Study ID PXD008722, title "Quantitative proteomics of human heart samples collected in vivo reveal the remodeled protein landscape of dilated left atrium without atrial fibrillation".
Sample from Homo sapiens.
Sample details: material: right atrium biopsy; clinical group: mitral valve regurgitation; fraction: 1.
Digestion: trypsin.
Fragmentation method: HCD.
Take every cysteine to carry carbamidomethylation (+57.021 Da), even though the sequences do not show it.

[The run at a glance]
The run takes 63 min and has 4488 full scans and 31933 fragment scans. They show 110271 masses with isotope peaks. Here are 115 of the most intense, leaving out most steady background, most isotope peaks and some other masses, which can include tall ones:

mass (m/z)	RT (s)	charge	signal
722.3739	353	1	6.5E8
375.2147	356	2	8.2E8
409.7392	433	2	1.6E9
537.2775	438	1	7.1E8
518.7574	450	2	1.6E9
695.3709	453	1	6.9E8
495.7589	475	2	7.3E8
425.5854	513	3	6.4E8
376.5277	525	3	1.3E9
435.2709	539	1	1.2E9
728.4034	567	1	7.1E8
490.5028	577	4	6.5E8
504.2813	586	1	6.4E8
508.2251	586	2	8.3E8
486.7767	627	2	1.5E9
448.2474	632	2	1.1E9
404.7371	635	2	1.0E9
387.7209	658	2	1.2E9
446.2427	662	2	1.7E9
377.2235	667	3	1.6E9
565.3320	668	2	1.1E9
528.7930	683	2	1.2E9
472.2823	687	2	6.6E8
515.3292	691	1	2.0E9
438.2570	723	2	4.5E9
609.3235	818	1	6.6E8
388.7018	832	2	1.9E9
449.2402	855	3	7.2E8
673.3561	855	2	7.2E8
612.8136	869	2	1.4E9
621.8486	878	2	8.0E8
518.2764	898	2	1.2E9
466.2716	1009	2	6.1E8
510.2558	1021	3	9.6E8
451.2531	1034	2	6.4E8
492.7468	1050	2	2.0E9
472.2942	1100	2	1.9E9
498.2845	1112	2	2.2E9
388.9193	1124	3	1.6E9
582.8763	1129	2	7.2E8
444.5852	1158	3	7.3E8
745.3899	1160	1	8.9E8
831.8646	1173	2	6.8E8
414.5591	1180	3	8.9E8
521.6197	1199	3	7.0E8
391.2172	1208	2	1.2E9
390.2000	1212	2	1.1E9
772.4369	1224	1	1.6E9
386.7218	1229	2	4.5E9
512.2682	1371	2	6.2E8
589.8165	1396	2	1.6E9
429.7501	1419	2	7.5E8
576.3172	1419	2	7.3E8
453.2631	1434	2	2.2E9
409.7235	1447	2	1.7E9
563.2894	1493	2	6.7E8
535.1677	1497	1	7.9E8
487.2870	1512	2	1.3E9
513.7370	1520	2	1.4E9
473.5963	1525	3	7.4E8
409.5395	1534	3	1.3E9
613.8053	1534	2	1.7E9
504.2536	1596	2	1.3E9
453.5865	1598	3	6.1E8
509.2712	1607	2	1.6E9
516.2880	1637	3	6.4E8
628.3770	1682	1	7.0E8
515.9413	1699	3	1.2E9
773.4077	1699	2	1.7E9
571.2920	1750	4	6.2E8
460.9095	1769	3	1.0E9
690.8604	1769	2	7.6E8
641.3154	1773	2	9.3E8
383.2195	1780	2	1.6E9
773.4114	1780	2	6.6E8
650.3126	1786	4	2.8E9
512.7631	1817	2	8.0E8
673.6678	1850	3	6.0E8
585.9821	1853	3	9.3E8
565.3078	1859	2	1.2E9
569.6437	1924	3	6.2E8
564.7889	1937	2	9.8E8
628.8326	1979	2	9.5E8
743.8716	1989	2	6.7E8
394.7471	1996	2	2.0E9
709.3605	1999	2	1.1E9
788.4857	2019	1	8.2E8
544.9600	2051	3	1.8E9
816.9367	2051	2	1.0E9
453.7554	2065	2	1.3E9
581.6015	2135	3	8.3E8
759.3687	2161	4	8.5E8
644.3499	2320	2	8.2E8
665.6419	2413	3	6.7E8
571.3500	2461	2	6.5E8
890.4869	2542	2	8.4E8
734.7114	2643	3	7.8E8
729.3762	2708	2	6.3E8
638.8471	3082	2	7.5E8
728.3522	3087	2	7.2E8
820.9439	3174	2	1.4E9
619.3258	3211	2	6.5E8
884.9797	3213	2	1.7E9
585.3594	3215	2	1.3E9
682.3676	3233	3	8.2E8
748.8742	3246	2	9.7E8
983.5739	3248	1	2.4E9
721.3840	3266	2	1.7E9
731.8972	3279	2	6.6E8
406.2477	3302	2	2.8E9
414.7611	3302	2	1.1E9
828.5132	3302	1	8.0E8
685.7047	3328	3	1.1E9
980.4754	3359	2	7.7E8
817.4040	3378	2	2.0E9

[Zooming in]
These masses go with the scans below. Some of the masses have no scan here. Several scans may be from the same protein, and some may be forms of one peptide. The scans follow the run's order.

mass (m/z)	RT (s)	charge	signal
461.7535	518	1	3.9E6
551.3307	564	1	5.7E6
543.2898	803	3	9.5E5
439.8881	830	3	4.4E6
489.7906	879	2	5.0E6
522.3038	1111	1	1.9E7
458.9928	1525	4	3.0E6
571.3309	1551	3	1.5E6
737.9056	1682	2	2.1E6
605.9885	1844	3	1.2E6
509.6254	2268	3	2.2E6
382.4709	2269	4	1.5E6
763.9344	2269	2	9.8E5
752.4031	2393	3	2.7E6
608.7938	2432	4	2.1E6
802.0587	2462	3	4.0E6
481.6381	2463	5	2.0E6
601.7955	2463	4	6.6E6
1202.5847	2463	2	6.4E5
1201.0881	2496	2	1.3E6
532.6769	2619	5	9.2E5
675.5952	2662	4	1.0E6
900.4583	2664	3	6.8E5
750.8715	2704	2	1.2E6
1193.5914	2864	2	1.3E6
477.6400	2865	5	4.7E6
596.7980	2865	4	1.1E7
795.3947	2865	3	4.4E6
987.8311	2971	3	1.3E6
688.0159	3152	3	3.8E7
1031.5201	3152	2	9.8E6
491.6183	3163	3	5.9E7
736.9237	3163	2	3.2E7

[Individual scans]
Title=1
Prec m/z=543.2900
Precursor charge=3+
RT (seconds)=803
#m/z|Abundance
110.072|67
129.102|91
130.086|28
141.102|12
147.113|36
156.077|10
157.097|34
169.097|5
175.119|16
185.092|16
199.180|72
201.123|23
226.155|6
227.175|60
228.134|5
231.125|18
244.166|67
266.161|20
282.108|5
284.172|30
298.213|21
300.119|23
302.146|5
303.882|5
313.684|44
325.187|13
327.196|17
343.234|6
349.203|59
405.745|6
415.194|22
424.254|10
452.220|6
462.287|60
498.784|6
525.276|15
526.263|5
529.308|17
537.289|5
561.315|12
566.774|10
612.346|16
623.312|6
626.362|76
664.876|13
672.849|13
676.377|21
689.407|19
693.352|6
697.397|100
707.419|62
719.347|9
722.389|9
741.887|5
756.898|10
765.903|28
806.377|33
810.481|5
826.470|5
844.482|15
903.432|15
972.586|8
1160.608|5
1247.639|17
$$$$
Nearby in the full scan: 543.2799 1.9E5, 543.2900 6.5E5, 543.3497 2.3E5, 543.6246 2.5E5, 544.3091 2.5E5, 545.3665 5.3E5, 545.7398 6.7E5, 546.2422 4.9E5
Possible sequences:
1. PSDLNEKHPNLVHK (prob. 99%)
Source protein: Glycogen debranching enzyme (AGL, P35573)
Interpreted peaks: 147.113 y1 | 284.172 y2 | 707.419 y6 | 844.482 y7 | 664.876 y11 2+ | 722.389 y12 2+ | 765.903 y13 2+ | 185.092 b2 | 300.119 b3 | 566.774 b10 2+ | 623.312 b11 2+ | 672.849 b12 2+ | 129.102 y1-H2O | 130.086 y1-NH3 | 266.161 y2-H2O | 756.898 y13-H2O 2+ | 282.108 b3-H2O | 903.432 b8-H2O | 452.220 b8-H2O 2+ | 157.097 a2 | 537.289 parent-H2O 3+ | 325.187 int. PNL | 424.254 int. PNLV | 561.315 int. PNLVH | 110.072 Imm-H

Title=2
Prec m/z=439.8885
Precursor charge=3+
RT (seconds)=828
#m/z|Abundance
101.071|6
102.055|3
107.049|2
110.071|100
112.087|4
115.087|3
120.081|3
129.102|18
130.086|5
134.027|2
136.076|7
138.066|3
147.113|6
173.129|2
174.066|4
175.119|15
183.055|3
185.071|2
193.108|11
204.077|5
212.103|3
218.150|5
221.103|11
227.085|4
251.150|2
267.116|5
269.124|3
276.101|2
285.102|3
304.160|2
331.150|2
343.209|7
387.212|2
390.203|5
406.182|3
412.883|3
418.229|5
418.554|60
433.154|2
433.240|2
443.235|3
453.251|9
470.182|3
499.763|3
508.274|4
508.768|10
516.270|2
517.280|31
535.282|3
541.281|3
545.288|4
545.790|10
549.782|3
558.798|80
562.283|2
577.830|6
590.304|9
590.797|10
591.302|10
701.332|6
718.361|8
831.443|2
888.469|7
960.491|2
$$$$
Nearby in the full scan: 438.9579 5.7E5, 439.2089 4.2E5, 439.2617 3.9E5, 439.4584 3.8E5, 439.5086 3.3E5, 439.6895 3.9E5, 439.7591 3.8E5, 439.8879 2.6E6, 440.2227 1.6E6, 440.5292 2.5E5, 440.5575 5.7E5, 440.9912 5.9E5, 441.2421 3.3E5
Possible sequences:
1. HM[Oxidation]QGIQFRER (prob. 99%)
Source protein: Glycogen debranching enzyme (AGL, P35573)
Interpreted peaks: 175.119 y1 | 304.160 y2 | 453.251 y7 2+ | 517.280 y8 2+ | 590.797 y9 2+ | 285.102 b2 | 470.182 b4 | 443.235 y3-NH3 | 590.304 y4-NH3 | 718.361 y5-NH3 | 831.443 y6-NH3 | 888.469 y7-NH3 | 508.274 y8-H2O 2+ | 508.768 y8-NH3 2+ | 558.798 y9-CH4SO 2+ | 221.103 b2-CH4SO | 406.182 b4-CH4SO | 418.554 parent-CH4SO 3+ | 101.071 Imm-Q | 102.055 Imm-E | 110.071 Imm-H | 112.087 Imm-R-NH3 | 120.081 Imm-F | 591.302 y9 2+ isotope

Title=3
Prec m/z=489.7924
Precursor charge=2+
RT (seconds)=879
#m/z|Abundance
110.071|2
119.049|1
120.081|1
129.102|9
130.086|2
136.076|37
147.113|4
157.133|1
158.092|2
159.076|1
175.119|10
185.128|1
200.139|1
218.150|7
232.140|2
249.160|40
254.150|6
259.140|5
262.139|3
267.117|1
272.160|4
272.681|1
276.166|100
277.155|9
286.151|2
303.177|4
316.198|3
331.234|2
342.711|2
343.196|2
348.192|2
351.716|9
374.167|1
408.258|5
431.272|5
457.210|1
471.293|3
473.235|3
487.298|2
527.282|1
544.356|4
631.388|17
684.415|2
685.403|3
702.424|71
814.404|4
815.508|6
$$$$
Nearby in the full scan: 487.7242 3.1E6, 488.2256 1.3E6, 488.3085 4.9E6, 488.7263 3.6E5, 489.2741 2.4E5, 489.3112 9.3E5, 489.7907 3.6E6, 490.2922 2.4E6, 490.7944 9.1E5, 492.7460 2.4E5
Possible sequences:
1. YIASLKQR (prob. 99%)
Source protein: Proteasome subunit alpha type-7 (PSMA7, O14818)
Interpreted peaks: 175.119 y1 | 303.177 y2 | 431.272 y3 | 544.356 y4 | 272.681 y4 2+ | 631.388 y5 | 316.198 y5 2+ | 702.424 y6 | 351.716 y6 2+ | 815.508 y7 | 408.258 y7 2+ | 277.155 b2 | 348.192 b3 | 158.092 y1-NH3 | 286.151 y2-NH3 | 684.415 y6-H2O | 685.403 y6-NH3 | 342.711 y6-H2O 2+ | 249.160 a2 | 157.133 int. IA-CO | 159.076 int. AS | 185.128 int. IA | 254.150 int. IAS-H2O | 272.160 int. IAS | 136.076 Imm-Y

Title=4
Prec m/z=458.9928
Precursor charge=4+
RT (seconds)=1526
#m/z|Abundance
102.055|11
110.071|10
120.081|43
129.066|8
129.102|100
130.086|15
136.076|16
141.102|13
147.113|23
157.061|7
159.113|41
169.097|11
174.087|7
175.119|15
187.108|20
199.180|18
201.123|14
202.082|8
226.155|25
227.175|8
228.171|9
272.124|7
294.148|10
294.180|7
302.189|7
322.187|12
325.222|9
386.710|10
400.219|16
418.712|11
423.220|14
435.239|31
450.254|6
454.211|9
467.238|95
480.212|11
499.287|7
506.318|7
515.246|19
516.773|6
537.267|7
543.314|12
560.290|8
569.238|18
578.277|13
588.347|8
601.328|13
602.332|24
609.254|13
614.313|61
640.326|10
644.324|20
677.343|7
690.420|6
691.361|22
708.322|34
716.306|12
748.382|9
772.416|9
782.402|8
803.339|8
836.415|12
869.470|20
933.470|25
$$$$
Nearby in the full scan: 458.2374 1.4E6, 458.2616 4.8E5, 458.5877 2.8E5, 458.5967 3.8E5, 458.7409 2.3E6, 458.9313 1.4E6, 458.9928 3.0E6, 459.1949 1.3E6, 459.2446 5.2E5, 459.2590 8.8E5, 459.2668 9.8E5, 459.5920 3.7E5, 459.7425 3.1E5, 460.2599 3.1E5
Possible sequences:
1. VKGDVDVSVPKVEGEM[Oxidation]K as its M+1 isotope (prob. 99%)
Source protein: Neuroblast differentiation-associated protein AHNAK (AHNAK, Q09666)
Interpreted peaks: 147.113 y1 | 294.148 y2 | 480.212 y4 | 609.254 y5 | 708.322 y6 | 836.415 y7 | 418.712 y7 2+ | 933.470 y8 | 467.238 y8 2+ | 516.773 y9 2+ | 560.290 y10 2+ | 228.171 b2 | 400.219 b4 | 499.287 b5 | 614.313 b6 | 129.102 y1-H2O | 130.086 y1-NH3 | 644.324 y6-CH4SO | 772.416 y7-CH4SO | 869.470 y8-CH4SO | 435.239 y8-CH4SO 2+ | 782.402 b8-H2O | 272.124 int. GDV | 325.222 int. VPK | 640.326 int. PKVEGE | 102.055 Imm-E

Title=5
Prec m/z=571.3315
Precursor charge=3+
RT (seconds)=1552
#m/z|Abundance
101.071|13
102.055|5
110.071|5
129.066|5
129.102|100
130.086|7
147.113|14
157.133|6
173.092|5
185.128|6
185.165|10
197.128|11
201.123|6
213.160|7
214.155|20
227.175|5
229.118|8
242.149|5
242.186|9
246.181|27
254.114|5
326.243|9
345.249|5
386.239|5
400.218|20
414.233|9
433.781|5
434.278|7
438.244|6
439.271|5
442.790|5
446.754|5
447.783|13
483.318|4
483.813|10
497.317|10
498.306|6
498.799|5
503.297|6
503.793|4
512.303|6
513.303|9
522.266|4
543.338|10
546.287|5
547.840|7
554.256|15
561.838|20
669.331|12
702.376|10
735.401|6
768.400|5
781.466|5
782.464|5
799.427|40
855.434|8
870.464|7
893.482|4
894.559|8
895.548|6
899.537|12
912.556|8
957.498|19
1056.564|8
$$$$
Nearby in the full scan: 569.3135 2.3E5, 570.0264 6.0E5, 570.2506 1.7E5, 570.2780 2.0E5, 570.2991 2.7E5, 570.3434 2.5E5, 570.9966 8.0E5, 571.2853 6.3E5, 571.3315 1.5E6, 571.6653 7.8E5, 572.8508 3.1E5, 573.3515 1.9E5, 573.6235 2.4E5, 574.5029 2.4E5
Possible sequences:
1. LKGDIKVSAPGVQGDVK as its M+1 isotope (prob. 99%)
Source protein: Neuroblast differentiation-associated protein AHNAK (AHNAK, Q09666)
Interpreted peaks: 147.113 y1 | 246.181 y2 | 546.287 y5 | 702.376 y7 | 799.427 y8 | 400.218 y8 2+ | 870.464 y9 | 957.498 y10 | 1056.564 y11 | 735.401 y15 2+ | 242.186 b2 | 414.233 b4 | 912.556 b9 | 129.102 y1-H2O | 130.086 y1-NH3 | 386.239 a4 | 554.256 int. PGVQGD | 101.071 Imm-Q

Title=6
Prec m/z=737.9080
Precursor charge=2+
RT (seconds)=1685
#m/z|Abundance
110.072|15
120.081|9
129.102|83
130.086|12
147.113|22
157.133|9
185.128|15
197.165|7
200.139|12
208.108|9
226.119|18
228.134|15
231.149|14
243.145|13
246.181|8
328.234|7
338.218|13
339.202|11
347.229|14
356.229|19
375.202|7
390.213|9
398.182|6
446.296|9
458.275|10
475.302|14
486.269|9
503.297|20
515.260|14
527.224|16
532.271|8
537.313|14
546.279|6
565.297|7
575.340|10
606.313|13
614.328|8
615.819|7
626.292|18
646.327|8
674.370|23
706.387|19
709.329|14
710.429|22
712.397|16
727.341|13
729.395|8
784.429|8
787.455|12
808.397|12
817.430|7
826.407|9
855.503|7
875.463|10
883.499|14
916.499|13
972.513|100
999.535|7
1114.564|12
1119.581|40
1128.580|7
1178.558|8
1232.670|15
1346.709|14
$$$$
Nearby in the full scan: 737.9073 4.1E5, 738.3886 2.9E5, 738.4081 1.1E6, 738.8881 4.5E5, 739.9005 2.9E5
Possible sequences:
1. KNIFPYHEVTVK (prob. 99%)
Source protein: Glycogen debranching enzyme (AGL, P35573)
Interpreted peaks: 147.113 y1 | 246.181 y2 | 347.229 y3 | 446.296 y4 | 575.340 y5 | 712.397 y6 | 875.463 y7 | 972.513 y8 | 1119.581 y9 | 1232.670 y10 | 1346.709 y11 | 243.145 b2 | 356.229 b3 | 503.297 b4 | 515.260 b8 2+ | 1128.580 b9 | 129.102 y1-H2O | 130.086 y1-NH3 | 226.119 b2-NH3 | 338.218 b3-H2O | 339.202 b3-NH3 | 486.269 b4-NH3 | 606.313 b10-H2O 2+ | 328.234 a3 | 475.302 a4 | 729.395 parent-NH3 2+ | 200.139 int. NI-CO | 228.134 int. NI | 375.202 int. NIF | 398.182 int. PYH | 527.224 int. PYHE | 626.292 int. PYHEV | 727.341 int. PYHEVT | 110.072 Imm-H | 120.081 Imm-F

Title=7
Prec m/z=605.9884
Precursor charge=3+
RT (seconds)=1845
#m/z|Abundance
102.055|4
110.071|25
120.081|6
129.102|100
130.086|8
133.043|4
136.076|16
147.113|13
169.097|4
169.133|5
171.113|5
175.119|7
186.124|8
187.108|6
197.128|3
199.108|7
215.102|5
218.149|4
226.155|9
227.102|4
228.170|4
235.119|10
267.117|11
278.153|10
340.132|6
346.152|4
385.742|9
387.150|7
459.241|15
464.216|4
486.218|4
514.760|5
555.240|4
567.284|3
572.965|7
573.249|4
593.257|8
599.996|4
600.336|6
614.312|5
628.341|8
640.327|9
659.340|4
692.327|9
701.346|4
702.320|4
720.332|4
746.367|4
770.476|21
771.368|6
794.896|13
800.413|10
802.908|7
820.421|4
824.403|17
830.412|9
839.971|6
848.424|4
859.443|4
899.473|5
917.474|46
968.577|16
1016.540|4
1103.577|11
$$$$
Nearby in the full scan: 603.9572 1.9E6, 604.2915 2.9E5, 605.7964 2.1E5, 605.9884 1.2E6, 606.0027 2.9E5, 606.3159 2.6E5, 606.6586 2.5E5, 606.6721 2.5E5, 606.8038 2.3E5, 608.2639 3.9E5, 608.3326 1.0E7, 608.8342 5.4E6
Possible sequences:
1. VKGDVDVSVPKVEGEMK (prob. 99%)
Source protein: Neuroblast differentiation-associated protein AHNAK (AHNAK, Q09666)
Interpreted peaks: 147.113 y1 | 278.153 y2 | 464.216 y4 | 593.257 y5 | 692.327 y6 | 820.421 y7 | 917.474 y8 | 459.241 y8 2+ | 1016.540 y9 | 1103.577 y10 | 659.340 y12 2+ | 794.896 y15 2+ | 572.965 y16 3+ | 228.170 b2 | 614.312 b6 | 800.413 b8 | 899.473 b9 | 129.102 y1-H2O | 130.086 y1-NH3 | 387.150 int. GDVD | 640.327 int. PKVEGE | 102.055 Imm-E

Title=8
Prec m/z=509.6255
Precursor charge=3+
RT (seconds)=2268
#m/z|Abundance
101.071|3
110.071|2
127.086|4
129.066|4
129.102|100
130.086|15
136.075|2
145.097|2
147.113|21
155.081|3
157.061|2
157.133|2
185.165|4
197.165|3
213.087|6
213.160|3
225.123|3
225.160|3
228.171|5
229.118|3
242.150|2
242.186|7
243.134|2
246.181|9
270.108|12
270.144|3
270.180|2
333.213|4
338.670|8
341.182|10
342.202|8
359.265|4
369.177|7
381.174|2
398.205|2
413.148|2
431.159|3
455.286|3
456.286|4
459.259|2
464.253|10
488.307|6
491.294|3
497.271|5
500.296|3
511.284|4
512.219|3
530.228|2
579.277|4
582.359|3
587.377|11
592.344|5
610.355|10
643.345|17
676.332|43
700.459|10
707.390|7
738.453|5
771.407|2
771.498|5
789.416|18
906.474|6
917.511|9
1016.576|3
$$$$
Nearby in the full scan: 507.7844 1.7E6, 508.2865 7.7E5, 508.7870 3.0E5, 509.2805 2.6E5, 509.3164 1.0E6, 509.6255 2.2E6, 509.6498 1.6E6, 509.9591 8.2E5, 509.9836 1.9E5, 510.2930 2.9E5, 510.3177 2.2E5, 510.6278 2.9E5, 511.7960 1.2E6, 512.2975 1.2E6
Possible sequences:
1. LKGPDVKLPDMSVK (prob. 99%)
Source protein: Neuroblast differentiation-associated protein AHNAK (AHNAK, Q09666)
Interpreted peaks: 147.113 y1 | 246.181 y2 | 333.213 y3 | 464.253 y4 | 579.277 y5 | 676.332 y6 | 338.670 y6 2+ | 789.416 y7 | 917.511 y8 | 459.259 y8 2+ | 1016.576 y9 | 643.345 y12 2+ | 707.390 y13 2+ | 242.186 b2 | 511.284 b5 | 610.355 b6 | 738.453 b7 | 129.102 y1-H2O | 130.086 y1-NH3 | 228.171 y2-H2O | 771.407 y7-H2O | 225.160 b2-NH3 | 592.344 b6-H2O | 582.359 a6 | 127.086 int. GP-CO | 155.081 int. GP | 213.087 int. PD | 270.108 int. GPD | 369.177 int. GPDV | 398.205 int. KGPD | 431.159 int. PDMS | 530.228 int. PDMSV

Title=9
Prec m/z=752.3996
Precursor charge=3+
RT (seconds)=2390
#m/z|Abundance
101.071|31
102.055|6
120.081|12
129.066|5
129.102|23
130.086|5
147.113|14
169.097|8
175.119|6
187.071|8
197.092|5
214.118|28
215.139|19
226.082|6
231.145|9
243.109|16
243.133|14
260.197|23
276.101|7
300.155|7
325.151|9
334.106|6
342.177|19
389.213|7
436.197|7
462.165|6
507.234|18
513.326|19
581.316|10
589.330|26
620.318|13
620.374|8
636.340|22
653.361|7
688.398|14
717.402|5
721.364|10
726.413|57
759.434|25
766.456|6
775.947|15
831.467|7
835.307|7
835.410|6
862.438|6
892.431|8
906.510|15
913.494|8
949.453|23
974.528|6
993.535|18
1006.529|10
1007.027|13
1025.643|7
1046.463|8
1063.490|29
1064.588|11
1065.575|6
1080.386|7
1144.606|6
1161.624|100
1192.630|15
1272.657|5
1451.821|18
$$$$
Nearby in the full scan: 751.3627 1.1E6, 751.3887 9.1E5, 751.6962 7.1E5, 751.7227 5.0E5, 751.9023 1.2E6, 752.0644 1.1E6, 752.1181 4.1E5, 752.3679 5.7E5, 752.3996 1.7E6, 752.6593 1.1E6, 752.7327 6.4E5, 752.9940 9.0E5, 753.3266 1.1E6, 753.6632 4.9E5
Possible sequences:
1. IEGEM[Oxidation]QVPDVDIRGPKVDIK as its M+1 isotope (prob. 90%)
Source protein: Neuroblast differentiation-associated protein AHNAK (AHNAK, Q09666)
Interpreted peaks: 147.113 y1 | 260.197 y2 | 1025.643 y9 | 513.326 y9 2+ | 620.374 y11 2+ | 1451.821 y13 | 726.413 y13 2+ | 775.947 y14 2+ | 913.494 y16 2+ | 1006.529 y18 2+ | 243.133 b2 | 300.155 b3 | 129.102 y1-H2O | 130.086 y1-NH3 | 717.402 y13-H2O 2+ | 831.467 y15-NH3 2+ | 974.528 y18-CH4SO 2+ | 215.139 a2 | 334.106 int. GEM[Oxidation] | 462.165 int. GEM[Oxidation]Q | 101.071 Imm-Q | 102.055 Imm-E | 1007.027 y18 2+ isotope

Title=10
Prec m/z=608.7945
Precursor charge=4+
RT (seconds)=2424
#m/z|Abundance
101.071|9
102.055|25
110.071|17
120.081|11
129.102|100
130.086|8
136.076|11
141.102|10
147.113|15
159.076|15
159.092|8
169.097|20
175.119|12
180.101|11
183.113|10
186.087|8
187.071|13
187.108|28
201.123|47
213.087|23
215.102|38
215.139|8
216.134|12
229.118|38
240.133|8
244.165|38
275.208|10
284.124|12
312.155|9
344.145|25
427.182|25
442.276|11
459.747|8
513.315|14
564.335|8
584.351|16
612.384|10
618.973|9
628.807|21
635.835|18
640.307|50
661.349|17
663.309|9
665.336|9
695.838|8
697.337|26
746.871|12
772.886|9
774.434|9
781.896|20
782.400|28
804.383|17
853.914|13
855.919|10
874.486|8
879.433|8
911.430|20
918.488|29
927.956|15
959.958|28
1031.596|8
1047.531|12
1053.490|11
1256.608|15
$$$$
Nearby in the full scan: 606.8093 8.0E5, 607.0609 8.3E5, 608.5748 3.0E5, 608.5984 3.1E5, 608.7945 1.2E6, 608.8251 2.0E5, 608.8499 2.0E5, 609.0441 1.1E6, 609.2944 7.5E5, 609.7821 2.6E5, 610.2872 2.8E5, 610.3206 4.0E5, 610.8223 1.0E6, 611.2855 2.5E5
Possible sequences:
1. VDIDAPDVDVHGPDW[Dioxidation]HLKM[Oxidation]PK (prob. 75%)
Source protein: Neuroblast differentiation-associated protein AHNAK (AHNAK, Q09666), if the peptide is right
Interpreted peaks: 147.113 y1 | 244.165 y2 | 1256.608 y10 | 628.807 y10 2+ | 697.337 y11 2+ | 746.871 y12 2+ | 804.383 y13 2+ | 853.914 y14 2+ | 911.430 y15 2+ | 959.958 y16 2+ | 640.307 y16 3+ | 215.102 b2 | 129.102 y1-H2O | 130.086 y1-NH3 | 665.336 y11-CH4SO 2+ | 879.433 y15-CH4SO 2+ | 927.956 y16-CH4SO 2+ | 187.108 a2 | 284.124 int. DAP | 312.155 int. PDV | 344.145 int. DID | 427.182 int. PDVD | 663.309 int. PDVDVH | 110.071 Imm-H | 159.092 Imm-W

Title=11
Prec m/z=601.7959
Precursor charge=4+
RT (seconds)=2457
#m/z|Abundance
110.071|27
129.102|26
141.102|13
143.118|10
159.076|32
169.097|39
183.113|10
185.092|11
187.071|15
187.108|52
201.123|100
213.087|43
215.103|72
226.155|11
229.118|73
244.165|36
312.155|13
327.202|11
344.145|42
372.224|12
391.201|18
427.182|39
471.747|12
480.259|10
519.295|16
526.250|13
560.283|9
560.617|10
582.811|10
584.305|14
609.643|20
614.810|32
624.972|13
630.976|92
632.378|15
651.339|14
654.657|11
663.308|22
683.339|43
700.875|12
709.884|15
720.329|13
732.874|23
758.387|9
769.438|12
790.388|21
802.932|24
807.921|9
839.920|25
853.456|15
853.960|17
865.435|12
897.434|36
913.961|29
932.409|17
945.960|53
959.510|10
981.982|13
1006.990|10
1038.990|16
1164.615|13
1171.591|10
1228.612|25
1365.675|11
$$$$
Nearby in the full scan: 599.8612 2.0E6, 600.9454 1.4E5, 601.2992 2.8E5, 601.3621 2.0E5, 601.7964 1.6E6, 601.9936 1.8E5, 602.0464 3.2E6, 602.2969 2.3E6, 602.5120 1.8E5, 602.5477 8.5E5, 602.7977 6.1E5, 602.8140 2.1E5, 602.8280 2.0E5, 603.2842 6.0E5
Possible sequences:
1. VDIDAPDVDVHGPDW[Trp->Kynurenin]HLKM[Oxidation]PK (prob. 90%)
Source protein: Neuroblast differentiation-associated protein AHNAK (AHNAK, Q09666)
Interpreted peaks: 244.165 y2 | 391.201 y3 | 519.295 y4 | 632.378 y5 | 769.438 y6 | 959.510 y7 | 480.259 y7 2+ | 1171.591 y9 | 1228.612 y10 | 614.810 y10 2+ | 1365.675 y11 | 683.339 y11 2+ | 732.874 y12 2+ | 790.388 y13 2+ | 839.920 y14 2+ | 560.283 y14 3+ | 897.434 y15 2+ | 945.960 y16 2+ | 630.976 y16 3+ | 654.657 y17 3+ | 1038.990 y18 2+ | 215.103 b2 | 129.102 y1-H2O | 226.155 y2-H2O | 327.202 y3-CH4SO | 471.747 y7-NH3 2+ | 1164.615 y10-CH4SO | 582.811 y10-CH4SO 2+ | 651.339 y11-CH4SO 2+ | 700.875 y12-CH4SO 2+ | 758.387 y13-CH4SO 2+ | 807.921 y14-CH4SO 2+ | 865.435 y15-CH4SO 2+ | 913.961 y16-CH4SO 2+ | 1006.990 y18-CH4SO 2+ | 187.108 a2 | 141.102 int. AP-CO | 159.076 int. DA-CO | 169.097 int. AP | 185.092 int. PD-CO | 187.071 int. DA | 201.123 int. DI-CO | 213.087 int. PD | 229.118 int. DI | 312.155 int. PDV | 344.145 int. DID | 427.182 int. PDVD | 526.250 int. PDVDV | 663.308 int. PDVDVH | 110.071 Imm-H | 560.617 y14 3+ isotope

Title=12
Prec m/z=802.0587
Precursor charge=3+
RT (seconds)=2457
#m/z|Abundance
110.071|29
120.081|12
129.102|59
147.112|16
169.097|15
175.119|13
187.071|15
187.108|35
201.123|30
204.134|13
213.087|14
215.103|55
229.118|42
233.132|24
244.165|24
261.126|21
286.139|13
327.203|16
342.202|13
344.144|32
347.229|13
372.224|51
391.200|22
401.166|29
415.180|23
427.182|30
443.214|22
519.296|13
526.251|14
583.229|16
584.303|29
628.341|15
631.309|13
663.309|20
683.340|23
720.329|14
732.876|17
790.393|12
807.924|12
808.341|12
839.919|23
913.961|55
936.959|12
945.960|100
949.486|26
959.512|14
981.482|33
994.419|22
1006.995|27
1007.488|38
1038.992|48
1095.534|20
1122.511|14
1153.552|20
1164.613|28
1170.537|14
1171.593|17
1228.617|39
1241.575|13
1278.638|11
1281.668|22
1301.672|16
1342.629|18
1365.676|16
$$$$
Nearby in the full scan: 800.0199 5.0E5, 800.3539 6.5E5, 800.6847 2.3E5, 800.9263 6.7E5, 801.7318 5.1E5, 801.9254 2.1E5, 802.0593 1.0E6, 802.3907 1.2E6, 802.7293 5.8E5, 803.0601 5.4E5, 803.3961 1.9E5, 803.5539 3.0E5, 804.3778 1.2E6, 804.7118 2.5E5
The same neutral mass as scan 11, at another charge and at about the same time. The peaks in common include that scan's y10, y11, y11 2+, y12 2+, y13 2+, y14 2+, y16 2+ and y18 2+.
Possible sequences:
1. VDIDAPDVDVHGPDW[Trp->Kynurenin]HLKM[Oxidation]PK (prob. 85%)
Source protein: Neuroblast differentiation-associated protein AHNAK (AHNAK, Q09666)
Interpreted peaks: 147.112 y1 | 244.165 y2 | 391.200 y3 | 519.296 y4 | 959.512 y7 | 1171.593 y9 | 1228.617 y10 | 1365.676 y11 | 683.340 y11 2+ | 732.876 y12 2+ | 790.393 y13 2+ | 839.919 y14 2+ | 945.960 y16 2+ | 981.482 y17 2+ | 1038.992 y18 2+ | 1095.534 y19 2+ | 215.103 b2 | 443.214 b4 | 1007.488 b18 2+ | 129.102 y1-H2O | 327.203 y3-CH4SO | 1164.613 y10-CH4SO | 1301.672 y11-CH4SO | 807.924 y14-CH4SO 2+ | 913.961 y16-CH4SO 2+ | 936.959 y16-H2O 2+ | 949.486 y17-CH4SO 2+ | 1006.995 y18-CH4SO 2+ | 187.108 a2 | 169.097 int. AP | 187.071 int. DA | 201.123 int. DI-CO | 213.087 int. PD | 229.118 int. DI | 344.144 int. DID | 415.180 int. DIDA | 427.182 int. PDVD | 526.251 int. PDVDV | 663.309 int. PDVDVH | 110.071 Imm-H

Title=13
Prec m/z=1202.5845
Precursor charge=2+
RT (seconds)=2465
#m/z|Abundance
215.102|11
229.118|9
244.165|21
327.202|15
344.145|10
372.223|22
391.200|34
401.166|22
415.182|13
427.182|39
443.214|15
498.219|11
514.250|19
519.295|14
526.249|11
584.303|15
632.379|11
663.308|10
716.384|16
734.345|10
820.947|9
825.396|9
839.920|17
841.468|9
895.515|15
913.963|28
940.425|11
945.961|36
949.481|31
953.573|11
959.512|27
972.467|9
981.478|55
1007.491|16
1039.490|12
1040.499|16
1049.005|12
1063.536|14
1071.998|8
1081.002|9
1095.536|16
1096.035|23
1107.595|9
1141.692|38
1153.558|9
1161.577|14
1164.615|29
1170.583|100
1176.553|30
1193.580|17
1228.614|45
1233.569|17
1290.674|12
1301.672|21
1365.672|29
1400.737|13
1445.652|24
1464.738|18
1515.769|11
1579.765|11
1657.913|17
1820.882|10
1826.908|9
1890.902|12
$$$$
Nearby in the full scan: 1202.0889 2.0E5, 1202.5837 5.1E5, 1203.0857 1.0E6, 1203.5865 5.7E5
Same neutral mass as scan 11, in a different charge state and at about the same time. Recurring here: that scan's y3, y4, y5, y7, y10, y11, y14 2+ and y16 2+.
Possible sequences:
1. VDIDAPDVDVHGPDW[Trp->Kynurenin]HLKM[Oxidation]PK (prob. 90%)
Source protein: Neuroblast differentiation-associated protein AHNAK (AHNAK, Q09666)
Interpreted peaks: 244.165 y2 | 391.200 y3 | 519.295 y4 | 632.379 y5 | 959.512 y7 | 1228.614 y10 | 1365.672 y11 | 1464.738 y12 | 1579.765 y13 | 839.920 y14 2+ | 1890.902 y16 | 945.961 y16 2+ | 981.478 y17 2+ | 1095.536 y19 2+ | 215.102 b2 | 443.214 b4 | 514.250 b5 | 825.396 b8 | 940.425 b9 | 1039.490 b10 | 1176.553 b11 | 1233.569 b12 | 1445.652 b14 | 1007.491 b18 2+ | 1081.002 b19 2+ | 327.202 y3-CH4SO | 895.515 y7-CH4SO | 1107.595 y9-CH4SO | 1164.615 y10-CH4SO | 1301.672 y11-CH4SO | 1400.737 y12-CH4SO | 1515.769 y13-CH4SO | 1826.908 y16-CH4SO | 913.963 y16-CH4SO 2+ | 949.481 y17-CH4SO 2+ | 972.467 y17-H2O 2+ | 1063.536 y19-CH4SO 2+ | 1071.998 b19-H2O 2+ | 1170.583 parent-CH4SO 2+ | 1193.580 parent-H2O 2+ | 229.118 int. DI | 344.145 int. DID | 415.182 int. DIDA | 427.182 int. PDVD | 526.249 int. PDVDV | 663.308 int. PDVDVH | 1096.035 y19 2+ isotope

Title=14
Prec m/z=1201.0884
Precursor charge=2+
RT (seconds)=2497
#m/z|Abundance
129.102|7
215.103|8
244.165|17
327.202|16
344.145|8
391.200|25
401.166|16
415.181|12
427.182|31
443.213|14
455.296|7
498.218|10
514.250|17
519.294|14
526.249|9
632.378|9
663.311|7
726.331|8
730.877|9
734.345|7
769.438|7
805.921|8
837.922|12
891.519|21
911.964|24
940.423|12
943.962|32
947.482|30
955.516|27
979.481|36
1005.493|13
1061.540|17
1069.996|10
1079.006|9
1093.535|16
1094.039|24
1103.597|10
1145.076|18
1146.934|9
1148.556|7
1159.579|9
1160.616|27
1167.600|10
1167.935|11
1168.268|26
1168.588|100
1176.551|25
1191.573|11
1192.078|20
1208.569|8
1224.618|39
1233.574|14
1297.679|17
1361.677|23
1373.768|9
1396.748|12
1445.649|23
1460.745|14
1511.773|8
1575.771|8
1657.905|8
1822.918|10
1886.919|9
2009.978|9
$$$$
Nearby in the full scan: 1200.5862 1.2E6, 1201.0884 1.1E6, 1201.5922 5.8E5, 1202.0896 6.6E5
Possible sequences:
1. VDIDAPDVDVHGPDWHLKM[Oxidation]PK as its M+1 isotope (prob. 99%)
Source protein: Neuroblast differentiation-associated protein AHNAK (AHNAK, Q09666)
Interpreted peaks: 244.165 y2 | 391.200 y3 | 519.294 y4 | 632.378 y5 | 769.438 y6 | 955.516 y7 | 1167.600 y9 | 1224.618 y10 | 1361.677 y11 | 1460.745 y12 | 730.877 y12 2+ | 1575.771 y13 | 837.922 y14 2+ | 1886.919 y16 | 943.962 y16 2+ | 979.481 y17 2+ | 1093.535 y19 2+ | 215.103 b2 | 443.213 b4 | 514.250 b5 | 726.331 b7 | 940.423 b9 | 1176.551 b11 | 1233.574 b12 | 1445.649 b14 | 2009.978 b18 | 1005.493 b18 2+ | 1079.006 b19 2+ | 129.102 y1-H2O | 327.202 y3-CH4SO | 455.296 y4-CH4SO | 891.519 y7-CH4SO | 1103.597 y9-CH4SO | 1160.616 y10-CH4SO | 1297.679 y11-CH4SO | 1396.748 y12-CH4SO | 1511.773 y13-CH4SO | 805.921 y14-CH4SO 2+ | 1822.918 y16-CH4SO | 911.964 y16-CH4SO 2+ | 947.482 y17-CH4SO 2+ | 1061.540 y19-CH4SO 2+ | 1069.996 b19-H2O 2+ | 1148.556 a11 | 1168.588 parent-CH4SO 2+ | 1191.573 parent-H2O 2+ | 1192.078 parent-NH3 2+ | 344.145 int. DID | 415.181 int. DIDA | 427.182 int. PDVD | 526.249 int. PDVDV | 663.311 int. PDVDVH | 1094.039 y19 2+ isotope

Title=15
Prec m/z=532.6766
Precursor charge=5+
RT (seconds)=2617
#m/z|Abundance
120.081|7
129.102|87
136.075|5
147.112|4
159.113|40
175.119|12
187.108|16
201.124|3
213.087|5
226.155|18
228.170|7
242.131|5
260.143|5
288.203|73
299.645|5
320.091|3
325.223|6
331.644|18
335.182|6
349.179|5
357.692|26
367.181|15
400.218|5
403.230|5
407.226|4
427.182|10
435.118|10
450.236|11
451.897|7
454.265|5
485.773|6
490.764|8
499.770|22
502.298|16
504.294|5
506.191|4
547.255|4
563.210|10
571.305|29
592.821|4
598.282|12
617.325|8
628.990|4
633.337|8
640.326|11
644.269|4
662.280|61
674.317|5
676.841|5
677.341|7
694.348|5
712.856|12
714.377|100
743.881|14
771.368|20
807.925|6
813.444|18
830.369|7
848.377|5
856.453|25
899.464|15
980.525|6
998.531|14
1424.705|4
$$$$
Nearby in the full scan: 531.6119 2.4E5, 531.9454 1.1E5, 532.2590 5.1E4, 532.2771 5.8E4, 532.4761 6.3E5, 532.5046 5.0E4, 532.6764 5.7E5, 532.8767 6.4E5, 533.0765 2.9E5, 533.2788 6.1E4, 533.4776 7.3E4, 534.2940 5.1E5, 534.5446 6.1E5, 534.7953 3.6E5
Possible sequences:
1. M[Oxidation]KGN[Deamidated]VDISAPKIEGEMQVPDVDIR as its M+1 isotope (prob. 75%)
2. MKGNVDISAPKIEGEM[Oxidation]QVPDVDIR as its M+2 isotope (prob. 10%)
Source protein: Neuroblast differentiation-associated protein AHNAK (AHNAK, Q09666)
Interpreted peaks under the best match: 175.119 y1 | 288.203 y2 | 403.230 y3 | 502.298 y4 | 617.325 y5 | 714.377 y6 | 357.692 y6 2+ | 813.444 y7 | 407.226 y7 2+ | 547.255 b5 | 662.280 b6 | 331.644 b6 2+ | 349.179 y6-NH3 2+ | 598.282 b6-CH4SO | 644.269 b6-H2O | 400.218 int. KGN[Deamidated]V | 427.182 int. PDVD

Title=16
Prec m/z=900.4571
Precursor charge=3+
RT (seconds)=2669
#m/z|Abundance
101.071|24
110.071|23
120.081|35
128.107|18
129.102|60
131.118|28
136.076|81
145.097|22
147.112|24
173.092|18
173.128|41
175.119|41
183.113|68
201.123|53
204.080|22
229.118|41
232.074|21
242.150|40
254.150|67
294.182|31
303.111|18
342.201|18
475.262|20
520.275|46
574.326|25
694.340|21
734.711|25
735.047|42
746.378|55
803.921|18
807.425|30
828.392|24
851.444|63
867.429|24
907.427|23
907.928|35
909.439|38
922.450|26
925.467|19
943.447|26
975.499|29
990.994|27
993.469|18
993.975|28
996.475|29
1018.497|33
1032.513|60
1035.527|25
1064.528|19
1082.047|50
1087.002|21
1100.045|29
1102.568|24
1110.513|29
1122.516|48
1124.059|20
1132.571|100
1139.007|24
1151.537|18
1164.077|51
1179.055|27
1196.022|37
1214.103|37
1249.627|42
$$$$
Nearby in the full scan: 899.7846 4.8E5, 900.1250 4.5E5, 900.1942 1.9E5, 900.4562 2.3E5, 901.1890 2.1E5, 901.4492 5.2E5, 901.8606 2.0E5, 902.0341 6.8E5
Possible sequences:
1. VTAYTVDVTGREGAKDIDISSPEFK as its M+1 isotope (prob. 99%)
Source protein: Neuroblast differentiation-associated protein AHNAK (AHNAK, Q09666)
Interpreted peaks: 147.112 y1 | 294.182 y2 | 520.275 y4 | 694.340 y6 | 807.425 y7 | 922.450 y8 | 1035.527 y9 | 925.467 y17 2+ | 1032.513 y19 2+ | 1082.047 y20 2+ | 1132.571 y21 2+ | 1214.103 y22 2+ | 1249.627 y23 2+ | 201.123 b2 | 129.102 y1-H2O | 1124.059 y21-NH3 2+ | 183.113 b2-H2O | 254.150 b3-H2O | 173.128 a2 | 145.097 int. TA-CO | 173.092 int. TA | 229.118 int. DI | 342.201 int. IDI | 120.081 Imm-F | 136.076 Imm-Y

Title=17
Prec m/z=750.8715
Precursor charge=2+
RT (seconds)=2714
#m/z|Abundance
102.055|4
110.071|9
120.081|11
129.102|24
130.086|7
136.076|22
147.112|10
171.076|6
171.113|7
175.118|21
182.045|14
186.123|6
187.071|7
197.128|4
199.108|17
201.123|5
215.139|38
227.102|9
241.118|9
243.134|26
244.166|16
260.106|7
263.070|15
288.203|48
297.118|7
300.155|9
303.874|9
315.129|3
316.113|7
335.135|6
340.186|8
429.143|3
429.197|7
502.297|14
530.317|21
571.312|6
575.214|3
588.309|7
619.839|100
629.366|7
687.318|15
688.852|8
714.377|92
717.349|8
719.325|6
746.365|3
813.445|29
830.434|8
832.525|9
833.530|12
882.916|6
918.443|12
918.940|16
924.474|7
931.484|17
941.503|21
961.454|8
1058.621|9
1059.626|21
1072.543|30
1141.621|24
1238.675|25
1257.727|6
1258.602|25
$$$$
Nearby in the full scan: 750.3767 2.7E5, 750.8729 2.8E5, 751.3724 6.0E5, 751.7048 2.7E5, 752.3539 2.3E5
Possible sequences:
1. IEGEMQVPDVDIR (prob. 99%)
Source protein: Neuroblast differentiation-associated protein AHNAK (AHNAK, Q09666)
Interpreted peaks: 175.118 y1 | 288.203 y2 | 502.297 y4 | 714.377 y6 | 813.445 y7 | 941.503 y8 | 1072.543 y9 | 1258.602 y11 | 243.134 b2 | 300.155 b3 | 429.197 b4 | 924.474 y8-NH3 | 215.139 a2 | 316.113 int. EGE | 102.055 Imm-E

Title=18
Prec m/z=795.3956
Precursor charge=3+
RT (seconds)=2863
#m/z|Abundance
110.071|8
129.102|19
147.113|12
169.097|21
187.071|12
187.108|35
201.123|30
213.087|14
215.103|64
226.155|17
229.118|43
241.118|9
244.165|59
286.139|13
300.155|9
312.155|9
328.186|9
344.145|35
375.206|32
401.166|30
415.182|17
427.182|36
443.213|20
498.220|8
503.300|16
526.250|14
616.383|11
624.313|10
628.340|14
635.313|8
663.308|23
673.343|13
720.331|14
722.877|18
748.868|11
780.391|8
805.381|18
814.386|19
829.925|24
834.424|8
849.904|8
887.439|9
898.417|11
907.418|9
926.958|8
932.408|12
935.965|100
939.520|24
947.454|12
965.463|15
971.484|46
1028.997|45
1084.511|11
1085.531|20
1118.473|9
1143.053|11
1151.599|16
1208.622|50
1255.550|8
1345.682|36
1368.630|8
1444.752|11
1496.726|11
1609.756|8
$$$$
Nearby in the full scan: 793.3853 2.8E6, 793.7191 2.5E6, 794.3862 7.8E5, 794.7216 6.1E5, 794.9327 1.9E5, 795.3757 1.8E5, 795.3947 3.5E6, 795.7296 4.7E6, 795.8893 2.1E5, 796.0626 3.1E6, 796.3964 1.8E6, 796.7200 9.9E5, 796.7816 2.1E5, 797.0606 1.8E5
Relative to scan 12, this peptide measures about 19.99 Da lighter. Recurring here: scan 12's b2, b4, y1 and y2. Shifted by that mass, divided by the ion's charge: scan 12's y7 to 939.520, y9 to 1151.599, y10 to 1208.622, y11 to 1345.682, y11 2+ to 673.343.
Possible sequences:
1. VDIDAPDVDVHGPDWHLKMPK (prob. 99%)
Source protein: Neuroblast differentiation-associated protein AHNAK (AHNAK, Q09666)
Interpreted peaks: 147.113 y1 | 244.165 y2 | 375.206 y3 | 503.300 y4 | 616.383 y5 | 939.520 y7 | 1151.599 y9 | 1208.622 y10 | 1345.682 y11 | 673.343 y11 2+ | 1444.752 y12 | 722.877 y12 2+ | 780.391 y13 2+ | 829.925 y14 2+ | 887.439 y15 2+ | 935.965 y16 2+ | 971.484 y17 2+ | 1028.997 y18 2+ | 1085.531 y19 2+ | 1143.053 y20 2+ | 215.103 b2 | 328.186 b3 | 443.213 b4 | 129.102 y1-H2O | 226.155 y2-H2O | 926.958 y16-H2O 2+ | 187.108 a2 | 169.097 int. AP | 187.071 int. DA | 201.123 int. DI-CO | 213.087 int. PD | 229.118 int. DI | 300.155 int. IDA | 312.155 int. PDV | 344.145 int. DID | 415.182 int. DIDA | 427.182 int. PDVD | 526.250 int. PDVDV | 663.308 int. PDVDVH | 110.071 Imm-H

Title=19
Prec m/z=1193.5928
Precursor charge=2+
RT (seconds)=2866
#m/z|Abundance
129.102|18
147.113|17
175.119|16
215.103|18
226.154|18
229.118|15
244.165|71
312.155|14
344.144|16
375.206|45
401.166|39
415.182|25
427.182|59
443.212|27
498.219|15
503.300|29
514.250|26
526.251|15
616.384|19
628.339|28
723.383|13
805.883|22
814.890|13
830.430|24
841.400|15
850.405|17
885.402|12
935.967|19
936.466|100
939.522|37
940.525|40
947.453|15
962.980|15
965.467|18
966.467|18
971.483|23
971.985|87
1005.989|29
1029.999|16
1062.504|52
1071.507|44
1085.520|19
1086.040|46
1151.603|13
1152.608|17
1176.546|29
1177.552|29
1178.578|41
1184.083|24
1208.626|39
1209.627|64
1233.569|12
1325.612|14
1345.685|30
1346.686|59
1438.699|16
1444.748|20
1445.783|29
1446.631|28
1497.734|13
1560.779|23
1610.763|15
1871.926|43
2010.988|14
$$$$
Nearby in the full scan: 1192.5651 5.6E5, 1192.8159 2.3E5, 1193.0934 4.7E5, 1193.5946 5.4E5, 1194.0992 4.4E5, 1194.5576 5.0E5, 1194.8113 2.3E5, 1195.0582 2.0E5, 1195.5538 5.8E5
Possible sequences:
1. VDIDAPDVDVHGPDWHLKMPK as its M+2 isotope (prob. 99%)
Source protein: Neuroblast differentiation-associated protein AHNAK (AHNAK, Q09666)
Interpreted peaks: 147.113 y1 | 244.165 y2 | 375.206 y3 | 503.300 y4 | 616.384 y5 | 939.522 y7 | 1151.603 y9 | 1208.626 y10 | 1345.685 y11 | 1444.748 y12 | 935.967 y16 2+ | 971.483 y17 2+ | 215.103 b2 | 443.212 b4 | 514.250 b5 | 1176.546 b11 | 1233.569 b12 | 129.102 y1-H2O | 226.154 y2-H2O | 962.980 y17-NH3 2+ | 1062.504 b19-NH3 2+ | 1184.083 parent-NH3 2+ | 312.155 int. PDV | 344.144 int. DID | 415.182 int. DIDA | 427.182 int. PDVD | 526.251 int. PDVDV | 936.466 y16 2+ isotope | 940.525 y7 isotope | 971.985 y17 2+ isotope | 1152.608 y9 isotope | 1177.552 b11 isotope | 1209.627 y10 isotope | 1346.686 y11 isotope

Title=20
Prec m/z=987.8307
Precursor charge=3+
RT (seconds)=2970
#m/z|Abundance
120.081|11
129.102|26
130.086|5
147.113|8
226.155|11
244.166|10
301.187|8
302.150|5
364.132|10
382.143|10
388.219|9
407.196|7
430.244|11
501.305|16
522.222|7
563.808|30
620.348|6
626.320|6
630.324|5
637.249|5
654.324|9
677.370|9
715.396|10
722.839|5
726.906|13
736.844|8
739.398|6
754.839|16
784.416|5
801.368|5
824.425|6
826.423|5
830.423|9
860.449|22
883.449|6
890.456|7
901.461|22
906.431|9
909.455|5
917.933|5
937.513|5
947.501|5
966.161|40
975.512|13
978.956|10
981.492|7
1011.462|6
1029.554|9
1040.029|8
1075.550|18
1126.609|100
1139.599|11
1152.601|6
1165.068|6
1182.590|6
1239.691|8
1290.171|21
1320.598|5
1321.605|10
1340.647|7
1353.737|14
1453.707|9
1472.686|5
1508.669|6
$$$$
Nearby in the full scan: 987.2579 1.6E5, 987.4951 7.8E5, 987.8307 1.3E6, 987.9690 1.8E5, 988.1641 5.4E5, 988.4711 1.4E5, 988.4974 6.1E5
Possible sequences:
1. FSM[Oxidation]PGFKAEGPEVDVNLPKADVDISGPK as its M+1 isotope (prob. 99%)
Source protein: Neuroblast differentiation-associated protein AHNAK (AHNAK, Q09666)
Interpreted peaks: 147.113 y1 | 244.166 y2 | 301.187 y3 | 388.219 y4 | 501.305 y5 | 715.396 y7 | 830.423 y8 | 901.461 y9 | 1029.554 y10 | 1126.609 y11 | 563.808 y11 2+ | 1239.691 y12 | 620.348 y12 2+ | 1353.737 y13 | 677.370 y13 2+ | 726.906 y14 2+ | 784.416 y15 2+ | 975.512 y19 2+ | 1040.029 y20 2+ | 1075.550 y21 2+ | 1139.599 y22 2+ | 1290.171 y25 2+ | 860.449 y25 3+ | 909.455 y26 3+ | 382.143 b3 | 1011.462 b9 | 1508.669 b14 | 754.839 b14 2+ | 917.933 b17 2+ | 129.102 y1-H2O | 130.086 y1-NH3 | 226.155 y2-H2O | 883.449 y9-H2O | 364.132 b3-H2O | 966.161 parent-CH4SO 3+ | 981.492 parent-H2O 3+ | 302.150 int. PGF | 430.244 int. PGFK | 630.324 int. PGFKAE | 120.081 Imm-F

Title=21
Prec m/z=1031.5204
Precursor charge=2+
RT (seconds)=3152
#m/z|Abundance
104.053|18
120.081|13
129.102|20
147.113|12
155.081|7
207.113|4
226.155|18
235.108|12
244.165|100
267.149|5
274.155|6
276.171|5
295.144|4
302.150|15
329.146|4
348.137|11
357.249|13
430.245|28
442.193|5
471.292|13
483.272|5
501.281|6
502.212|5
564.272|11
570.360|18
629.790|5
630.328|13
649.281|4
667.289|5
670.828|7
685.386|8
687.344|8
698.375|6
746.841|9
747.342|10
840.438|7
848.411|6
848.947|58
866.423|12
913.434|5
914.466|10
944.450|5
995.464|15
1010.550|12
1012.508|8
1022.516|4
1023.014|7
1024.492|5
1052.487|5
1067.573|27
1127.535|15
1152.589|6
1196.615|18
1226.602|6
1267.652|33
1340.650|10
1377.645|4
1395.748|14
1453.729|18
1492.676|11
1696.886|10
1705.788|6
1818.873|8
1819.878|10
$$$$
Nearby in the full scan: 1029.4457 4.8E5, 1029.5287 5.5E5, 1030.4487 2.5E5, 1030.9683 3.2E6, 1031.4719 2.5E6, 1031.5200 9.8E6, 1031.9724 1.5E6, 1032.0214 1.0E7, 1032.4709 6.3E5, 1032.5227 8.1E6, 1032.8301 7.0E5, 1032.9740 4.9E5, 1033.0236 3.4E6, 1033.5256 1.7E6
Possible sequences:
1. FSMPGFKAEGPEVDVNLPK (prob. 99%)
Source protein: Neuroblast differentiation-associated protein AHNAK (AHNAK, Q09666)
Interpreted peaks: 147.113 y1 | 244.165 y2 | 357.249 y3 | 471.292 y4 | 570.360 y5 | 685.386 y6 | 1010.550 y9 | 1067.573 y10 | 1196.615 y11 | 1267.652 y12 | 1395.748 y13 | 698.375 y13 2+ | 1696.886 y16 | 848.947 y16 2+ | 914.466 y17 2+ | 235.108 b2 | 667.289 b6 | 866.423 b8 | 995.464 b9 | 1052.487 b10 | 1377.645 b13 | 1492.676 b14 | 746.841 b14 2+ | 1705.788 b16 | 1818.873 b17 | 129.102 y1-H2O | 226.155 y2-H2O | 840.438 y16-NH3 2+ | 348.137 b3-H2O | 502.212 b5-H2O | 649.281 b6-H2O | 848.411 b8-H2O | 207.113 a2 | 1024.492 a10 | 1022.516 parent-H2O 2+ | 1023.014 parent-NH3 2+ | 155.081 int. PG | 276.171 int. FK | 302.150 int. PGF | 329.146 int. DVN | 430.245 int. PGFK | 501.281 int. PGFKA | 630.328 int. PGFKAE | 104.053 Imm-M | 120.081 Imm-F | 747.342 b14 2+ isotope | 1819.878 b17 isotope

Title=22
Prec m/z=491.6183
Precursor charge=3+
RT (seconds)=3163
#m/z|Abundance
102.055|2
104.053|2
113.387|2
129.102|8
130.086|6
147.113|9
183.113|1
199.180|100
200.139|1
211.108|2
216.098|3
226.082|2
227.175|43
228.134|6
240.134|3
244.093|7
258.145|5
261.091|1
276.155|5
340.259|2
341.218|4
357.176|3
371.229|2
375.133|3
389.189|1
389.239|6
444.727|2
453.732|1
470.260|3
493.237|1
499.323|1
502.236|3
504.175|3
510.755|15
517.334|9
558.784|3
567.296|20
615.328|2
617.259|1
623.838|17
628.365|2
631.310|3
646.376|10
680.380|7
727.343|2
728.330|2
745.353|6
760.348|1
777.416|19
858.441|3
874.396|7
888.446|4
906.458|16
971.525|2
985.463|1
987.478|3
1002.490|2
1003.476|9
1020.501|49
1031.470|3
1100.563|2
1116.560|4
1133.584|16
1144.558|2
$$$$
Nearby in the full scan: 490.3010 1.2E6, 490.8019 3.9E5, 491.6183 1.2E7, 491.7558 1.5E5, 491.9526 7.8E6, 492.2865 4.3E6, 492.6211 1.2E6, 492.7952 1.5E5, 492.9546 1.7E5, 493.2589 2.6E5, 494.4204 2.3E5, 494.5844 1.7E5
Possible sequences:
1. ILLLNEMEKLEK (prob. 99%)
Source protein: Glycogen debranching enzyme (AGL, P35573)
Interpreted peaks: 147.113 y1 | 276.155 y2 | 389.239 y3 | 517.334 y4 | 646.376 y5 | 777.416 y6 | 906.458 y7 | 453.732 y7 2+ | 1020.501 y8 | 510.755 y8 2+ | 1133.584 y9 | 567.296 y9 2+ | 623.838 y10 2+ | 680.380 y11 2+ | 227.175 b2 | 340.259 b3 | 129.102 y1-H2O | 130.086 y1-NH3 | 258.145 y2-H2O | 371.229 y3-H2O | 499.323 y4-H2O | 628.365 y5-H2O | 888.446 y7-H2O | 444.727 y7-H2O 2+ | 1002.490 y8-H2O | 1003.476 y8-NH3 | 502.236 y8-NH3 2+ | 1116.560 y9-NH3 | 558.784 y9-NH3 2+ | 615.328 y10-NH3 2+ | 199.180 a2 | 200.139 int. LN-CO | 216.098 int. NE-CO | 226.082 int. NE-H2O | 228.134 int. LN | 244.093 int. NE | 261.091 int. EM | 341.218 int. LLN | 357.176 int. LNE | 375.133 int. NEM | 470.260 int. LLNE | 504.175 int. NEME | 102.055 Imm-E | 104.053 Imm-M

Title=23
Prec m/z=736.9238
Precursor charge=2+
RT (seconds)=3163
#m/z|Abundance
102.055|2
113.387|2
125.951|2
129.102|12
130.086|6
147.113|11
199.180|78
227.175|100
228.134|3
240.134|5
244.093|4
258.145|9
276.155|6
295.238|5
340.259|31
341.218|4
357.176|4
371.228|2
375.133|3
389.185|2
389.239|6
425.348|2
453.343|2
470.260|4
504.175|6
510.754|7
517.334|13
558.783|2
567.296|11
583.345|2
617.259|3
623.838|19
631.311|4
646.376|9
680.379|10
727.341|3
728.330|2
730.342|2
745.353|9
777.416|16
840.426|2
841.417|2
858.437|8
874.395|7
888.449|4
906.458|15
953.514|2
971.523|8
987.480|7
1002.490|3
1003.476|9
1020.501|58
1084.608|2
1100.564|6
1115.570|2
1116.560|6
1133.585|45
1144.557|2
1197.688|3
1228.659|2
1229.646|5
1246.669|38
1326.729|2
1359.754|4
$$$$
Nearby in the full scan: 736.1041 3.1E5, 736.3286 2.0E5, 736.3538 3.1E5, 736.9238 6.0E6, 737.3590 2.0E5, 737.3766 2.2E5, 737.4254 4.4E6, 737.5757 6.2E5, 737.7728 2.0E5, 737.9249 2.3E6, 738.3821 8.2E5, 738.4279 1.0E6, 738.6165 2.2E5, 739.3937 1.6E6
The same neutral mass as scan 22, in a different charge state and at about the same time. The peaks in common include that scan's y6, y7, y8, y8 2+, y9, y9 2+, y10 2+ and y11 2+.
Possible sequences:
1. ILLLNEMEKLEK (prob. 99%)
Source protein: Glycogen debranching enzyme (AGL, P35573)
Interpreted peaks: 147.113 y1 | 276.155 y2 | 389.239 y3 | 517.334 y4 | 646.376 y5 | 777.416 y6 | 906.458 y7 | 1020.501 y8 | 510.754 y8 2+ | 1133.585 y9 | 567.296 y9 2+ | 1246.669 y10 | 623.838 y10 2+ | 1359.754 y11 | 680.379 y11 2+ | 227.175 b2 | 340.259 b3 | 453.343 b4 | 1084.608 b9 | 1197.688 b10 | 1326.729 b11 | 129.102 y1-H2O | 130.086 y1-NH3 | 258.145 y2-H2O | 371.228 y3-H2O | 888.449 y7-H2O | 1002.490 y8-H2O | 1003.476 y8-NH3 | 1115.570 y9-H2O | 1116.560 y9-NH3 | 558.783 y9-NH3 2+ | 1228.659 y10-H2O | 1229.646 y10-NH3 | 199.180 a2 | 425.348 a4 | 228.134 int. LN | 244.093 int. NE | 341.218 int. LLN | 357.176 int. LNE | 375.133 int. NEM | 389.185 int. MEK | 470.260 int. LLNE | 504.175 int. NEME | 102.055 Imm-E

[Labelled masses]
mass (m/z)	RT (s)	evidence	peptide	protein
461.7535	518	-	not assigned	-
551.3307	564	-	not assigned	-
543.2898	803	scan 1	PSDLNEKHPNLVHK	AGL
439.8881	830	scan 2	HM[Oxidation]QGIQFRER	AGL
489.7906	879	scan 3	YIASLKQR	PSMA7
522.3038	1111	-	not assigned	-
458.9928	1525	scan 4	VKGDVDVSVPKVEGEM[Oxidation]K as its M+1 isotope	AHNAK
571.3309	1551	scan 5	LKGDIKVSAPGVQGDVK as its M+1 isotope	AHNAK
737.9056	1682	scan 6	KNIFPYHEVTVK	AGL
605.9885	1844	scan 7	VKGDVDVSVPKVEGEMK	AHNAK
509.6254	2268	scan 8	LKGPDVKLPDMSVK	AHNAK
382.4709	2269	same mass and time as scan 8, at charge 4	LKGPDVKLPDMSVK	AHNAK
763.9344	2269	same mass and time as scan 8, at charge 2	LKGPDVKLPDMSVK	AHNAK
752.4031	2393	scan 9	IEGEM[Oxidation]QVPDVDIRGPKVDIK as its M+1 isotope	AHNAK
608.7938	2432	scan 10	VDIDAPDVDVHGPDW[Dioxidation]HLKM[Oxidation]PK (uncertain)	AHNAK, if the peptide is right
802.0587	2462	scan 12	VDIDAPDVDVHGPDW[Trp->Kynurenin]HLKM[Oxidation]PK	AHNAK
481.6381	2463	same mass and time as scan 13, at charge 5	VDIDAPDVDVHGPDW[Trp->Kynurenin]HLKM[Oxidation]PK	AHNAK
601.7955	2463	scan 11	VDIDAPDVDVHGPDW[Trp->Kynurenin]HLKM[Oxidation]PK	AHNAK
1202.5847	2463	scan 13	VDIDAPDVDVHGPDW[Trp->Kynurenin]HLKM[Oxidation]PK	AHNAK
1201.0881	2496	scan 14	VDIDAPDVDVHGPDWHLKM[Oxidation]PK as its M+1 isotope	AHNAK
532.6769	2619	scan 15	M[Oxidation]KGN[Deamidated]VDISAPKIEGEMQVPDVDIR as its M+1 isotope (modification uncertain)	AHNAK
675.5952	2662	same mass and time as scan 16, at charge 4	VTAYTVDVTGREGAKDIDISSPEFK as its M+1 isotope	AHNAK
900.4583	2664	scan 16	VTAYTVDVTGREGAKDIDISSPEFK as its M+1 isotope	AHNAK
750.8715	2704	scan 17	IEGEMQVPDVDIR	AHNAK
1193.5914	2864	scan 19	VDIDAPDVDVHGPDWHLKMPK as its M+2 isotope	AHNAK
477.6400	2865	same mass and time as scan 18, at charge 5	VDIDAPDVDVHGPDWHLKMPK	AHNAK
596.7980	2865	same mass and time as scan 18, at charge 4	VDIDAPDVDVHGPDWHLKMPK	AHNAK
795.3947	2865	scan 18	VDIDAPDVDVHGPDWHLKMPK	AHNAK
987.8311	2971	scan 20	FSM[Oxidation]PGFKAEGPEVDVNLPKADVDISGPK as its M+1 isotope	AHNAK
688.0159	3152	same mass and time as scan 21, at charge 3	FSMPGFKAEGPEVDVNLPK	AHNAK
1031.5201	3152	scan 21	FSMPGFKAEGPEVDVNLPK	AHNAK
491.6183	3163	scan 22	ILLLNEMEKLEK	AGL
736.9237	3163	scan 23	ILLLNEMEKLEK	AGL

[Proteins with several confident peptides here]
- Scans 1, 2, 6, 22 and 23: 4 peptides of Glycogen debranching enzyme (AGL, P35573). These scans cover residues 9-20, 1211-1220, 1303-1314 and 1345-1358 of its 1532 residues.
- Scans 4, 5, 7, 8, 9, 11, 12, 13, 14, 15, 16, 17, 18, 19, 20 and 21: 10 peptides of Neuroblast differentiation-associated protein AHNAK (AHNAK, Q09666). These scans cover residues 157-181, 514-530, 680-693, 731-751, 885-912, 1081-1111 and 1209-1225 of its 5890 residues. Scan 10 may belong here too.